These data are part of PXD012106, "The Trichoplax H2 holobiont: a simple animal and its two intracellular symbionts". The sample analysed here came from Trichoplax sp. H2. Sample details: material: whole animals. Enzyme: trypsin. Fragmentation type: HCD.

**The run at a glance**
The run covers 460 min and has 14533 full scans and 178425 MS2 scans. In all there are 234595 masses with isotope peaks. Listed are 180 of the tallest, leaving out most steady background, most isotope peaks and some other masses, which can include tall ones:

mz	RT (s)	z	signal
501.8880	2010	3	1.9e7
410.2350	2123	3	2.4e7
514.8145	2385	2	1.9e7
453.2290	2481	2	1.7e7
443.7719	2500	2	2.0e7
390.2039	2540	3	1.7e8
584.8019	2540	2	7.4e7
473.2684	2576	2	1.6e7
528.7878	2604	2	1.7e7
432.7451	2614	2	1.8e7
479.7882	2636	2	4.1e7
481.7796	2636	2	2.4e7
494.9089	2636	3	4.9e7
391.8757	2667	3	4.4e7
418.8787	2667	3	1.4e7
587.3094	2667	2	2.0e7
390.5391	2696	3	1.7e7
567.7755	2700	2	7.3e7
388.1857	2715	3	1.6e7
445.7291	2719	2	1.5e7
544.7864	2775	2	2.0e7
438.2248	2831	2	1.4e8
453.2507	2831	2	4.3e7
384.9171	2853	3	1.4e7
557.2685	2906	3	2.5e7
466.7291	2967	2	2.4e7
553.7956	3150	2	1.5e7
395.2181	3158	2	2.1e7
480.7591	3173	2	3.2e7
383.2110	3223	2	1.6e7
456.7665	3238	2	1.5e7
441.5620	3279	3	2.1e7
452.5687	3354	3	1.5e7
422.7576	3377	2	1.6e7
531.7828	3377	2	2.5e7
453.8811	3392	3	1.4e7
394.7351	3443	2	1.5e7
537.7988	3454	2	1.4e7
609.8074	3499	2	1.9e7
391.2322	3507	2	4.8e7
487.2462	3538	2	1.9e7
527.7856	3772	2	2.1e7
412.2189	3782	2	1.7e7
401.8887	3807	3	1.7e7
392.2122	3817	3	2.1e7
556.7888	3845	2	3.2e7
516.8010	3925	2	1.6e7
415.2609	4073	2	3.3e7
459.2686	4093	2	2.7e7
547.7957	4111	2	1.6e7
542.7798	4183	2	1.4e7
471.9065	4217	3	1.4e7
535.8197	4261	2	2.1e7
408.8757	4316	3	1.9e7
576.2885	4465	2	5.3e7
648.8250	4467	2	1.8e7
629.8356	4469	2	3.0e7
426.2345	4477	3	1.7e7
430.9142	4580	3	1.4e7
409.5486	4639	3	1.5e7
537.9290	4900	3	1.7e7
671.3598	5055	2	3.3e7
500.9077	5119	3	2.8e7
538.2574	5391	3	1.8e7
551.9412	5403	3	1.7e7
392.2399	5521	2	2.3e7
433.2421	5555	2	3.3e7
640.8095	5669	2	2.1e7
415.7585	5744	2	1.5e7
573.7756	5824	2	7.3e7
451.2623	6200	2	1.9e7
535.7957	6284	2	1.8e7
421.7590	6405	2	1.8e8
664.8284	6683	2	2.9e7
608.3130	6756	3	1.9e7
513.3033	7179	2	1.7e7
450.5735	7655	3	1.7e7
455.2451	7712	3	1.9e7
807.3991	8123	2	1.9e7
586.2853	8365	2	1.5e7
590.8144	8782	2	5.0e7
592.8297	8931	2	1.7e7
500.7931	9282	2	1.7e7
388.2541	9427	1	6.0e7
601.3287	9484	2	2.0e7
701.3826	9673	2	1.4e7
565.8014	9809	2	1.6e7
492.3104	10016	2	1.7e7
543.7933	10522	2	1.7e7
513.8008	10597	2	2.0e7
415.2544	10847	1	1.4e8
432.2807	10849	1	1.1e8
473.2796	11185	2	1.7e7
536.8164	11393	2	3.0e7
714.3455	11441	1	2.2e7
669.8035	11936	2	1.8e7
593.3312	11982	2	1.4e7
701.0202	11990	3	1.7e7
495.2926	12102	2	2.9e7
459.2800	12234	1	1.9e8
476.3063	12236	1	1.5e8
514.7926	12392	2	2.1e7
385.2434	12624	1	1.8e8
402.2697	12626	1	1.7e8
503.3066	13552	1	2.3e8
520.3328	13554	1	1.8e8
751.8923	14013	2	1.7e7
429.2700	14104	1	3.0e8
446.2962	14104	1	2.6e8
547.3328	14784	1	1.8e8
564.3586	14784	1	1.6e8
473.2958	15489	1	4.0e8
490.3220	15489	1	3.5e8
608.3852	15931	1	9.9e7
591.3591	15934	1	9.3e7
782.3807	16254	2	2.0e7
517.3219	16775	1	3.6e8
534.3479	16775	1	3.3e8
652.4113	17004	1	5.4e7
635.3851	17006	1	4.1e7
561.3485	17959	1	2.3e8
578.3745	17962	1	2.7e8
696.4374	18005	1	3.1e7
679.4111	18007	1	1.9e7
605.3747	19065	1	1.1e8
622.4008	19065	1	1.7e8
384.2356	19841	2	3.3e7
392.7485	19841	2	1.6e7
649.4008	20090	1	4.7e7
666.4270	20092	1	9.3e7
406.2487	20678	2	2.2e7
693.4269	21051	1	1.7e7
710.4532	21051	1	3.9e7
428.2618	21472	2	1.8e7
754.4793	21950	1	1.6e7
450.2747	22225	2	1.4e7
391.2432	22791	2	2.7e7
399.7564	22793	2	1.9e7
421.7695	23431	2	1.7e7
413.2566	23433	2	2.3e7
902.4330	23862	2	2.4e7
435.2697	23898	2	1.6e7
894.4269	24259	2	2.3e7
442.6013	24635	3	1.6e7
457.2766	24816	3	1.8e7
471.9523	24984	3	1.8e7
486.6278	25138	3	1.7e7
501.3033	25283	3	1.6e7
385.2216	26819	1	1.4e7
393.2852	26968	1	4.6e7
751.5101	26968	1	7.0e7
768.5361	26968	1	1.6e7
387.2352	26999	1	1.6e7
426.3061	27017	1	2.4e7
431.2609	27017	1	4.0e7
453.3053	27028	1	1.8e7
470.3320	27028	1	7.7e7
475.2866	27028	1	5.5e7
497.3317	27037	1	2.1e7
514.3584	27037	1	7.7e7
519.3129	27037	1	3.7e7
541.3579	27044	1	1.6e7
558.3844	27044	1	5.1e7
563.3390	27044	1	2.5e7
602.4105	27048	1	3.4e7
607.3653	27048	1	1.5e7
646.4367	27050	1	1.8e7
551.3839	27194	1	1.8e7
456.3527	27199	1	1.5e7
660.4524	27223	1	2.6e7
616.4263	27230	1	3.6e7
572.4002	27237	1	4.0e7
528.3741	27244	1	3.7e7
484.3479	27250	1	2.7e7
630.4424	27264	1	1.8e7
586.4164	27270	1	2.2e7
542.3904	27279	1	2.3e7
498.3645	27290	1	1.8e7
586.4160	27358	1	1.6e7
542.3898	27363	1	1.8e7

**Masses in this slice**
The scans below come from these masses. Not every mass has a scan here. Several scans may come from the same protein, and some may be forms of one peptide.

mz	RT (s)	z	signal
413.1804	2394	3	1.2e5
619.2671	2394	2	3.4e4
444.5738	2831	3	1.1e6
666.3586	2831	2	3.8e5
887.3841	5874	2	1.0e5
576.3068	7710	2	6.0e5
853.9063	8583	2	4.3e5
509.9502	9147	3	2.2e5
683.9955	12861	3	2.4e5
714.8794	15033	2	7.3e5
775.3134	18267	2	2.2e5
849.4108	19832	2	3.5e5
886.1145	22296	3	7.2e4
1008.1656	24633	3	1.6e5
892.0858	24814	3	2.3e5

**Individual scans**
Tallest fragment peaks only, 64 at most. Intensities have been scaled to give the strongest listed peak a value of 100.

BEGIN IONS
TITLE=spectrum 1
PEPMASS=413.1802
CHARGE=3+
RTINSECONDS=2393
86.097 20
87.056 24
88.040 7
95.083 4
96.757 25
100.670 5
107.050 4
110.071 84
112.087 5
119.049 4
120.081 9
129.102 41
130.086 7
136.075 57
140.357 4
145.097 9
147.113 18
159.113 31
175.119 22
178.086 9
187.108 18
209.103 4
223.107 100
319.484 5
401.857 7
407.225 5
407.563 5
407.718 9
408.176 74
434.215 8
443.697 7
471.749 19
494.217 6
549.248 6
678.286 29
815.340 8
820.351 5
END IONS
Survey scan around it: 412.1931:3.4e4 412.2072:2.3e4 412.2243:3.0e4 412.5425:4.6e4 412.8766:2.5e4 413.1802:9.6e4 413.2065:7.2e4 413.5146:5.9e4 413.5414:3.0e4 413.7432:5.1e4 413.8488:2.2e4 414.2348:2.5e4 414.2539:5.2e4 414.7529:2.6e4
What each peak is: 175.119 is y1 | 434.215 is y3 | 549.248 is y4 | 678.286 is y5 | 815.340 is y6 | 408.176 is y6²⁺ | 443.697 is y7²⁺ | 494.217 is y8²⁺ | 209.103 is y3-NH3²⁺ | 223.107 is a2 | 88.040 is Imm-D | 110.071 is Imm-H | 112.087 is Imm-R-NH3 | 136.075 is Imm-Y
Proposed peptides:
* SYTAHEDC(+57.02)VR, probability 99%
From: CARD domain-containing protein (TRIADDRAFT_32738, B3SBJ1, Trichoplax adhaerens)

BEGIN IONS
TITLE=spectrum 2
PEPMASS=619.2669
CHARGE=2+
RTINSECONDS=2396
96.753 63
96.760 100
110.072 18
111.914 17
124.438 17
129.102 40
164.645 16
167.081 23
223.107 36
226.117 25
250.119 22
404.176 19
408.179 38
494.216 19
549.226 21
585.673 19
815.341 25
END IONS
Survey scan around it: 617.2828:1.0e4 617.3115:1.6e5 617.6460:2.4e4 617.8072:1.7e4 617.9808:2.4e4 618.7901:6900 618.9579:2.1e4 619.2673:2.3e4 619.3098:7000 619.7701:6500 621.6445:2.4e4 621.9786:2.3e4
The same neutral mass as scan 1, in a different charge state and at about the same time. Shared peaks include scan 1's y6, y6²⁺ and y8²⁺.
What each peak is: 815.341 is y6 | 408.179 is y6²⁺ | 494.216 is y8²⁺ | 223.107 is a2 | 110.072 is Imm-H
Proposed peptides:
* SYTAHEDC(+57.02)VR, probability 60%
* something else, probability 40%
From: CARD domain-containing protein (TRIADDRAFT_32738, B3SBJ1, Trichoplax adhaerens), if the peptide is right

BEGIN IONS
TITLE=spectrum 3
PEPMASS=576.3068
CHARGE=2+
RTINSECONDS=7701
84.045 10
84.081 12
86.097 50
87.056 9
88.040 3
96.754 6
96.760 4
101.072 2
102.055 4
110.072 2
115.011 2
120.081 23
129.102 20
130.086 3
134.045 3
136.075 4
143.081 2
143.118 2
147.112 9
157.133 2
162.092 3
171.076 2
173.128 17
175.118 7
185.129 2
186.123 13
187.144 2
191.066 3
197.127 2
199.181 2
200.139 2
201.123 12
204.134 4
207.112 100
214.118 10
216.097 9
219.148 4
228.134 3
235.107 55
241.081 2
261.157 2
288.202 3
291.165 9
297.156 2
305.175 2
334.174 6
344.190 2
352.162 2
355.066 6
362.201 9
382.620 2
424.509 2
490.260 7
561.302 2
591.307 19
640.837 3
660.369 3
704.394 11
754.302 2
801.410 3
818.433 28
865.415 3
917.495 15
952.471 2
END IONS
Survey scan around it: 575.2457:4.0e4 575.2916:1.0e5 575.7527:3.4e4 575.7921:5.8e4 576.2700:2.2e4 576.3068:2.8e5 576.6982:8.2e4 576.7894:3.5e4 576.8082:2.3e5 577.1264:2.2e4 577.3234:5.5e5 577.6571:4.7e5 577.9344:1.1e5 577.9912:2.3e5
What each peak is: 147.112 is y1 | 204.134 is y2 | 291.165 is y3 | 362.201 is y4 | 490.260 is y5 | 591.307 is y6 | 704.394 is y7 | 818.433 is y8 | 917.495 is y9 | 235.107 is b2 | 334.174 is b3 | 561.302 is b5 | 129.102 is y1-H2O | 130.086 is y1-NH3 | 186.123 is y2-H2O | 344.190 is y4-H2O | 801.410 is y8-NH3 | 207.112 is a2 | 200.139 is internal NL-CO | 214.118 is internal VN | 216.097 is internal ASG | 228.134 is internal NL | 84.045 is Imm-Q-NH3 | 84.081 is Imm-K-NH3 | 86.097 is Imm-L/I | 87.056 is Imm-N | 101.072 is Imm-Q | 120.081 is Imm-F
Proposed peptides:
* SFVNLTQASGK, probability 99%
From: Fatty acid synthase (TRIADDRAFT_31339, B3S912, Trichoplax adhaerens)

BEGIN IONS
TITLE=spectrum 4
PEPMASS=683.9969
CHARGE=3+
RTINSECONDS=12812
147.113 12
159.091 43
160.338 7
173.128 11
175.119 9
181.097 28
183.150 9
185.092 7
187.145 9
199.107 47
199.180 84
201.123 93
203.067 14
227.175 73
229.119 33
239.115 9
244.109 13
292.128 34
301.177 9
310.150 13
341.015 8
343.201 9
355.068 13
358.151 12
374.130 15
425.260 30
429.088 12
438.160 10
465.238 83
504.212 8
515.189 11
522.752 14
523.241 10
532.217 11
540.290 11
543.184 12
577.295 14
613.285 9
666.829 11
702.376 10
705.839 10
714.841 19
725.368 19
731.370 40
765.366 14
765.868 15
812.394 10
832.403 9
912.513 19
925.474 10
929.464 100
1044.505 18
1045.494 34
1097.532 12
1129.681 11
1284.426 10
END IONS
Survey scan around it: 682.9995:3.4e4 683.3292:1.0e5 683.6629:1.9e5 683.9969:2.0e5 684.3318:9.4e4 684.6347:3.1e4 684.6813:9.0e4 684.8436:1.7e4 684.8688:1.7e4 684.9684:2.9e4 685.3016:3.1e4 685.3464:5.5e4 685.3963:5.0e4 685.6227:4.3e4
What each peak is: nothing assigned
Proposed peptides: unassigned

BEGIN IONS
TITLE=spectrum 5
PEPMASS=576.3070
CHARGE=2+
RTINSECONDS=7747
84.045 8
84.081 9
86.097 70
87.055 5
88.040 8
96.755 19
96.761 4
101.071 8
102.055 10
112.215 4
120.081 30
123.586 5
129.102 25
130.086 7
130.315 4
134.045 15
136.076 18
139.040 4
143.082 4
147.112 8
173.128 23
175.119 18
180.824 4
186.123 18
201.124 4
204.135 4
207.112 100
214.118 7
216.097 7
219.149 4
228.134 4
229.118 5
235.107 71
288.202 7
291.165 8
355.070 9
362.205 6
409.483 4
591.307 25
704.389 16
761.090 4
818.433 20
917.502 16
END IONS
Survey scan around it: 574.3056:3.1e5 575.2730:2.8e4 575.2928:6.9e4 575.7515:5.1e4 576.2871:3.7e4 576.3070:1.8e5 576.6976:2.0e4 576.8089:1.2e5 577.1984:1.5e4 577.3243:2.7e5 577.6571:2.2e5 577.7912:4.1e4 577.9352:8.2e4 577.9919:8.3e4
The same precursor as scan 3. Recurring here: that scan's y1, y2, y3, y4, y6, y7, y8 and y9.
What each peak is: 147.112 is y1 | 204.135 is y2 | 291.165 is y3 | 362.205 is y4 | 591.307 is y6 | 704.389 is y7 | 818.433 is y8 | 917.502 is y9 | 235.107 is b2 | 129.102 is y1-H2O | 130.086 is y1-NH3 | 186.123 is y2-H2O | 207.112 is a2 | 214.118 is internal VN | 216.097 is internal ASG | 228.134 is internal NL | 84.045 is Imm-Q-NH3 | 84.081 is Imm-K-NH3 | 86.097 is Imm-L/I | 87.055 is Imm-N | 101.071 is Imm-Q | 120.081 is Imm-F
Proposed peptides:
* SFVNLTQASGK, probability 99%
From: Fatty acid synthase (TRIADDRAFT_31339, B3S912, Trichoplax adhaerens)

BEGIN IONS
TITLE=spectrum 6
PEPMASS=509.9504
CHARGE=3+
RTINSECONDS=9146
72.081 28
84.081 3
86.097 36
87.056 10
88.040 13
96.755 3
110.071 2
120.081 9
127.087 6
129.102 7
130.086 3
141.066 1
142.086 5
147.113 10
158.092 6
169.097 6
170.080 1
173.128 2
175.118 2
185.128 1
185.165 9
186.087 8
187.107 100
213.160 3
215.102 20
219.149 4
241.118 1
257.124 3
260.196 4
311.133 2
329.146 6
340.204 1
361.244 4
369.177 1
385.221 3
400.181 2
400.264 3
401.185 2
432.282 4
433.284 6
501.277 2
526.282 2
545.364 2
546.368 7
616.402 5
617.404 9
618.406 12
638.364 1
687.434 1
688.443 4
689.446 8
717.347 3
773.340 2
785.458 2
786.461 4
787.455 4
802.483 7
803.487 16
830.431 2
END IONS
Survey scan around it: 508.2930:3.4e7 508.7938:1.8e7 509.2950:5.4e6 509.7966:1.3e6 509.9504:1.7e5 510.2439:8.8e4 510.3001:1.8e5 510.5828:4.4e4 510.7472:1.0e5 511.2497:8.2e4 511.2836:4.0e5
What each peak is: 175.118 is y1 | 400.264 is y3 | 717.347 is y6 | 830.431 is y7 | 213.160 is b2 | 158.092 is y1-NH3 | 185.165 is a2 | 72.081 is Imm-V | 84.081 is Imm-K-NH3 | 86.097 is Imm-L/I | 88.040 is Imm-D
Proposed peptides:
* IVVDGTLISDDPKR, probability 90%
From: Carboxylic ester hydrolase (TRIADDRAFT_61121, B3SA36, Trichoplax adhaerens)

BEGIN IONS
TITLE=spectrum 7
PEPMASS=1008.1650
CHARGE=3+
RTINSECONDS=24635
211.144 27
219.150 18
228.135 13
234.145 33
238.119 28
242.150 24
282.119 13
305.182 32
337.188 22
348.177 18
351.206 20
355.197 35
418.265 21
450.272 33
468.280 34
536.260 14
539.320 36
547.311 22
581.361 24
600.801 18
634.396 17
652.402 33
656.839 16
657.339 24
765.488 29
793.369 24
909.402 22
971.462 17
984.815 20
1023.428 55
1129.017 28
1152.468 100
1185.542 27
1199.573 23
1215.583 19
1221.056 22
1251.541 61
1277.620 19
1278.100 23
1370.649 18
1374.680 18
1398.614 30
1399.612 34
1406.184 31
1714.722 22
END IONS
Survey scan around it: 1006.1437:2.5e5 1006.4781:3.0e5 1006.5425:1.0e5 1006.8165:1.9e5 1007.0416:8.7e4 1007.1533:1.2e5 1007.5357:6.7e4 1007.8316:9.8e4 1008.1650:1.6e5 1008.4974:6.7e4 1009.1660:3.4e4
What each peak is: 234.145 is y2 | 305.182 is y3 | 418.265 is y4 | 547.311 is y5 | 793.369 is y7 | 1023.428 is y9 | 1152.468 is y10 | 1251.541 is y11 | 1398.614 is y12 | 211.144 is b2 | 468.280 is b5 | 581.361 is b6 | 652.402 is b7 | 765.488 is b8 | 351.206 is b4-H2O | 450.272 is b5-H2O | 634.396 is b7-H2O | 355.197 is internal PASV | 539.320 is internal PASVLA | 1399.612 is y12 M+1
Proposed peptides:
* IPASVLAILWDKDEAFVEDDMDELASK at M+2, probability 99%
From: CARD domain-containing protein (TRIADDRAFT_32738, B3SBJ1, Trichoplax adhaerens)

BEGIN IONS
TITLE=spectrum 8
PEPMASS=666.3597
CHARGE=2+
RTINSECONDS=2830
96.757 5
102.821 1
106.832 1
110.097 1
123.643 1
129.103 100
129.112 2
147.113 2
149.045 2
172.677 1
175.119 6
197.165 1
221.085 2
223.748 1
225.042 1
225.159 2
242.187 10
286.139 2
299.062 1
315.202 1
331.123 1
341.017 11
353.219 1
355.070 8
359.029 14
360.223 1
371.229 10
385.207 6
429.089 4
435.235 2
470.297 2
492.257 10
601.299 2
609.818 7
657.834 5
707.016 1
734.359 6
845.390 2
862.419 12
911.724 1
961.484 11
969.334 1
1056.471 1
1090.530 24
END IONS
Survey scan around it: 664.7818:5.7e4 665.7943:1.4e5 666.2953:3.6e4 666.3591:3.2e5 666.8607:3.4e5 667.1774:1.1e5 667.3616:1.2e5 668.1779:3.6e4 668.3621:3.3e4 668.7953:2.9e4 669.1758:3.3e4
What each peak is: 175.119 is y1 | 435.235 is y3 | 492.257 is y4 | 734.359 is y6 | 862.419 is y7 | 961.484 is y8 | 1090.530 is y9 | 609.818 is y10²⁺ | 242.187 is b2 | 371.229 is b3 | 470.297 is b4 | 845.390 is y7-NH3 | 601.299 is y10-NH3²⁺ | 225.159 is b2-NH3 | 353.219 is b3-H2O | 129.112 is Imm-R
Proposed peptides:
* IKEVQNQGPYR, probability 99%
From: Fatty acid synthase (TRIADDRAFT_31339, B3S912, Trichoplax adhaerens)

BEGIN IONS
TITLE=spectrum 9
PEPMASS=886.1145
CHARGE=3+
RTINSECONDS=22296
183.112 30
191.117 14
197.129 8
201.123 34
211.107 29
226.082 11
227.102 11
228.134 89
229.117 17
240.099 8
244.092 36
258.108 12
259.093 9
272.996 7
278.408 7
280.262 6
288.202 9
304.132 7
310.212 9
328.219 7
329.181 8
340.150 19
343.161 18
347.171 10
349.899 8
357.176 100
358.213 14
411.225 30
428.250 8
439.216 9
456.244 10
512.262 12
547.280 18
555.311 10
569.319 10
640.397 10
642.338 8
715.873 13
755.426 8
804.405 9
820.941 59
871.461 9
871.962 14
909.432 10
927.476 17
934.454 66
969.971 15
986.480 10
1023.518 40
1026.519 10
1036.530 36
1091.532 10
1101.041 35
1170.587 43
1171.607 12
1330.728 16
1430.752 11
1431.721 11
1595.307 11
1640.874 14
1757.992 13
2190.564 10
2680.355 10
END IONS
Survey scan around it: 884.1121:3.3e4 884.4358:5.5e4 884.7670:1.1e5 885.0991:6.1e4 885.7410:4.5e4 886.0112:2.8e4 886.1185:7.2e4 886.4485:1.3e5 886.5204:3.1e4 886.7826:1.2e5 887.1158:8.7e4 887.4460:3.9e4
What each peak is: 547.280 is y5 | 1023.518 is y9 | 512.262 is y9²⁺ | 1170.587 is y10 | 642.338 is y11²⁺ | 1430.752 is y12 | 715.873 is y12²⁺ | 1640.874 is y14 | 820.941 is y14²⁺ | 871.461 is y15²⁺ | 1036.530 is y18²⁺ | 1101.041 is y19²⁺ | 228.134 is b2 | 357.176 is b3 | 456.244 is b4 | 934.454 is b16²⁺ | 927.476 is y16-NH3²⁺ | 211.107 is b2-NH3 | 340.150 is b3-NH3 | 439.216 is b4-NH3 | 329.181 is a3 | 428.250 is a4 | 201.123 is internal EV-CO | 226.082 is internal NE-H2O | 229.117 is internal EV | 244.092 is internal NE | 343.161 is internal NEV | 358.213 is internal PIF | 755.426 is internal PIFIFH | 871.962 is y15²⁺ M+1
Proposed peptides:
* LNEVESNETPIFIFHPIEGSVER, probability 99%
From: Fatty acid synthase (TRIADDRAFT_31339, B3S912, Trichoplax adhaerens)

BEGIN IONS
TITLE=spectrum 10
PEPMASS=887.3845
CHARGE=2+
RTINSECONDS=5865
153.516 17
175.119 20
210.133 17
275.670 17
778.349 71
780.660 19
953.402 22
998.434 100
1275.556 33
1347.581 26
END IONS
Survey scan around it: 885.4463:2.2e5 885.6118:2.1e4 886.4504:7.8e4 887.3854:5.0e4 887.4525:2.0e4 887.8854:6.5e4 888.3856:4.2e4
What each peak is: 175.119 is y1 | 778.349 is y7 | 998.434 is y9 | 1275.556 is y11
Proposed peptides:
* GNAGQANYGYANSAMER, probability 90%
From: Fatty acid synthase (TRIADDRAFT_31339, B3S912, Trichoplax adhaerens)

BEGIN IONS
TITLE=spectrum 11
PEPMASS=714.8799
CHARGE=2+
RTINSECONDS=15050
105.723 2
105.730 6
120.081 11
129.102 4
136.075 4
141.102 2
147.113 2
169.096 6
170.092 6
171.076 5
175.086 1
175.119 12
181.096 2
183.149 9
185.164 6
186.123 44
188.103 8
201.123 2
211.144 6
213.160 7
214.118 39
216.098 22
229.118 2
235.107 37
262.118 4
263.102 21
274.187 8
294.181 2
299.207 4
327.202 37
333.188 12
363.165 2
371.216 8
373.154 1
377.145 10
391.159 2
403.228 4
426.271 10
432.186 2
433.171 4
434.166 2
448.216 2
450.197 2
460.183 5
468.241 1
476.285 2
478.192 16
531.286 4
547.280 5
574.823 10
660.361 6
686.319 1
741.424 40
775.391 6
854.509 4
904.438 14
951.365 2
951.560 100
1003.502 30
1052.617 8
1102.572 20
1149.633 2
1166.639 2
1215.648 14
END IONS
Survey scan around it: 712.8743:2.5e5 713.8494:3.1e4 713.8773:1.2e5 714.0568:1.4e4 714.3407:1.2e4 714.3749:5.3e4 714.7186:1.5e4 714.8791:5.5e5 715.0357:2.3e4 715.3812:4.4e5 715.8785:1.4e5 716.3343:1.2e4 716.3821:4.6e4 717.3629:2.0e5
What each peak is: 175.119 is y1 | 274.187 is y2 | 403.228 is y3 | 531.286 is y4 | 741.424 is y6 | 371.216 is y6²⁺ | 854.509 is y7 | 951.560 is y8 | 476.285 is y8²⁺ | 1052.617 is y9 | 263.102 is b2 | 377.145 is b3 | 478.192 is b4 | 1149.633 is y10-NH3 | 574.823 is y10-H2O²⁺ | 460.183 is b4-H2O | 235.107 is a2 | 450.197 is a4 | 183.149 is internal PL-CO | 188.103 is internal NT-CO | 201.123 is internal EV-CO | 211.144 is internal PL | 216.098 is internal NT | 229.118 is internal EV | 262.118 is internal FN | 363.165 is internal FNT | 468.241 is internal PIQE | 120.081 is Imm-F
Proposed peptides:
* DFNTPLPIQEVR, probability 99%
From: Fatty acid synthase (TRIADDRAFT_31339, B3S912, Trichoplax adhaerens)

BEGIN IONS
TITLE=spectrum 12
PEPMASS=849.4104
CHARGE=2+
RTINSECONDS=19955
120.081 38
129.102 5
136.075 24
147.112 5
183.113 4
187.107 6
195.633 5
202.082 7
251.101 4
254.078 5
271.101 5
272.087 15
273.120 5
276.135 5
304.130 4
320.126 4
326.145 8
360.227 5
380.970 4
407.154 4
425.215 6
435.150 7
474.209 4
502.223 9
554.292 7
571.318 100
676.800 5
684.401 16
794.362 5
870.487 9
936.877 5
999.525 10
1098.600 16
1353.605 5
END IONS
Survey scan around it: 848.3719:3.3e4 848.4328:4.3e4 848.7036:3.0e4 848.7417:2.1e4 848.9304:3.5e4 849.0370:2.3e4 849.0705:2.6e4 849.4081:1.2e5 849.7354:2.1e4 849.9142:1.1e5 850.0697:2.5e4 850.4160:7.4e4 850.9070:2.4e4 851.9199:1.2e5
What each peak is: nothing assigned
Proposed peptides: no reliable match

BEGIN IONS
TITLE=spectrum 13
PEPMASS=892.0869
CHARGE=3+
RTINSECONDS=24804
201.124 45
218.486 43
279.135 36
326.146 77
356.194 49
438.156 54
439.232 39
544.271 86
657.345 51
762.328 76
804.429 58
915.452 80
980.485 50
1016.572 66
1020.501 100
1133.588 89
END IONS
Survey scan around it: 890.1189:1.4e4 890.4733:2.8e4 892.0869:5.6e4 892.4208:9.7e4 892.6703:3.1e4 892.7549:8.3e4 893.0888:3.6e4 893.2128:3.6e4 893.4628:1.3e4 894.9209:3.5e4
What each peak is: 356.194 is y3 | 544.271 is y5 | 804.429 is y7 | 1020.501 is y9 | 1133.588 is y10 | 201.124 is y2-H2O | 915.452 is y8-H2O | 762.328 is b14-H2O²⁺ | 326.146 is internal TSH | 439.232 is internal ITSH
Proposed peptides:
* GDHVTMWQDEGATLISEFITSHLS, probability 90%
From: Fatty acid synthase (TRIADDRAFT_31339, B3S912, Trichoplax adhaerens)

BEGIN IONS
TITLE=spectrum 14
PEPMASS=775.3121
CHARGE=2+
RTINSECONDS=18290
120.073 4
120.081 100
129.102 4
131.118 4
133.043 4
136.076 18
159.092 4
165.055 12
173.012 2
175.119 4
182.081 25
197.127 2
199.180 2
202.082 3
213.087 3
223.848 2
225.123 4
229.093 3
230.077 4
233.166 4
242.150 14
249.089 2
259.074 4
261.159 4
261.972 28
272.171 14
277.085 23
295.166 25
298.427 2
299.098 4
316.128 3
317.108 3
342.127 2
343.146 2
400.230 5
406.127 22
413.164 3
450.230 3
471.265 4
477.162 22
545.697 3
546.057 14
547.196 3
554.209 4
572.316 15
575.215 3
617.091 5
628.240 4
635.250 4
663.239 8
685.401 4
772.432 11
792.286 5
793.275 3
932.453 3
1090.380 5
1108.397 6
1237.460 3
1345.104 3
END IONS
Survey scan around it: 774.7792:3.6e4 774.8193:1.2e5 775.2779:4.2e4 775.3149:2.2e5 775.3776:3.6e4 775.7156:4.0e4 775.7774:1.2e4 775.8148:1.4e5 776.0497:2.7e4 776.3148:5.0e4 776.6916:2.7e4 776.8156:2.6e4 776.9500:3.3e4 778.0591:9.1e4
What each peak is: nothing assigned
Proposed peptides: no confident match

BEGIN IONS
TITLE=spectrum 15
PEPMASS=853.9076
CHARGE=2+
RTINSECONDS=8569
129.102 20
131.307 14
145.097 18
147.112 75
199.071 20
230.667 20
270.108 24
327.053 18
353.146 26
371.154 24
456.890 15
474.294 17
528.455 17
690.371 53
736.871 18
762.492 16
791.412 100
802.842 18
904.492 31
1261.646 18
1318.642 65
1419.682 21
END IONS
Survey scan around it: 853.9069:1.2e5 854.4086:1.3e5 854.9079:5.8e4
What each peak is: 147.112 is y1 | 474.294 is y4 | 690.371 is y6 | 791.412 is y7 | 904.492 is y8 | 1261.646 is y12 | 1318.642 is y13 | 1419.682 is y14 | 129.102 is y1-H2O | 736.871 is y15-H2O²⁺ | 199.071 is b2-H2O | 270.108 is b3-H2O | 371.154 is b4-H2O
Proposed peptides:
* ESATGGGDQLTSEDLVK, probability 99%
From: Fatty acid synthase (TRIADDRAFT_31339, B3S912, Trichoplax adhaerens)

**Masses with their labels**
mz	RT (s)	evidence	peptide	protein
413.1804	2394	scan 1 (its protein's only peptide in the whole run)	SYTAHEDC(+57.02)VR	CARD domain-containing protein (B3SBJ1) (rests on one peptide)
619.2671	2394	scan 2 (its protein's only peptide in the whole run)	SYTAHEDC(+57.02)VR (uncertain)	CARD domain-containing protein (B3SBJ1), if the peptide is right (rests on one peptide)
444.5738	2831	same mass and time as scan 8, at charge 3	IKEVQNQGPYR	Fatty acid synthase (B3S912)
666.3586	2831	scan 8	IKEVQNQGPYR	Fatty acid synthase (B3S912)
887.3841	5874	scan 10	GNAGQANYGYANSAMER	Fatty acid synthase (B3S912)
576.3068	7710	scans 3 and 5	SFVNLTQASGK	Fatty acid synthase (B3S912)
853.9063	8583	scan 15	ESATGGGDQLTSEDLVK	Fatty acid synthase (B3S912)
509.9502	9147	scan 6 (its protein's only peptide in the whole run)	IVVDGTLISDDPKR	Carboxylic ester hydrolase (B3SA36) (rests on one peptide)
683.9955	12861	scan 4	not assigned	-
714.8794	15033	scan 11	DFNTPLPIQEVR	Fatty acid synthase (B3S912)
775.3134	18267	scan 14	not assigned	-
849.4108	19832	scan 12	not assigned	-
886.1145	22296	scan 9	LNEVESNETPIFIFHPIEGSVER	Fatty acid synthase (B3S912)
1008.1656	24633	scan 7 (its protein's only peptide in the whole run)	IPASVLAILWDKDEAFVEDDMDELASK at M+2	CARD domain-containing protein (B3SBJ1) (rests on one peptide)
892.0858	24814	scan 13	GDHVTMWQDEGATLISEFITSHLS	Fatty acid synthase (B3S912)

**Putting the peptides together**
- Scans 1 and 7: 2 peptides of CARD domain-containing protein (TRIADDRAFT_32738, B3SBJ1, Trichoplax adhaerens). These scans cover residues 391-417 and 1108-1117 of its 1226 residues. Scan 2 may belong here too.
- Scans 3, 5, 8, 9, 10, 11, 13 and 15: 7 peptides of Fatty acid synthase (TRIADDRAFT_31339, B3S912, Trichoplax adhaerens). These scans cover residues 2053-2069, 2142-2158, 2198-2209, 2263-2285, 2322-2332, 2450-2460 and 2507-2530 of its 2530 residues.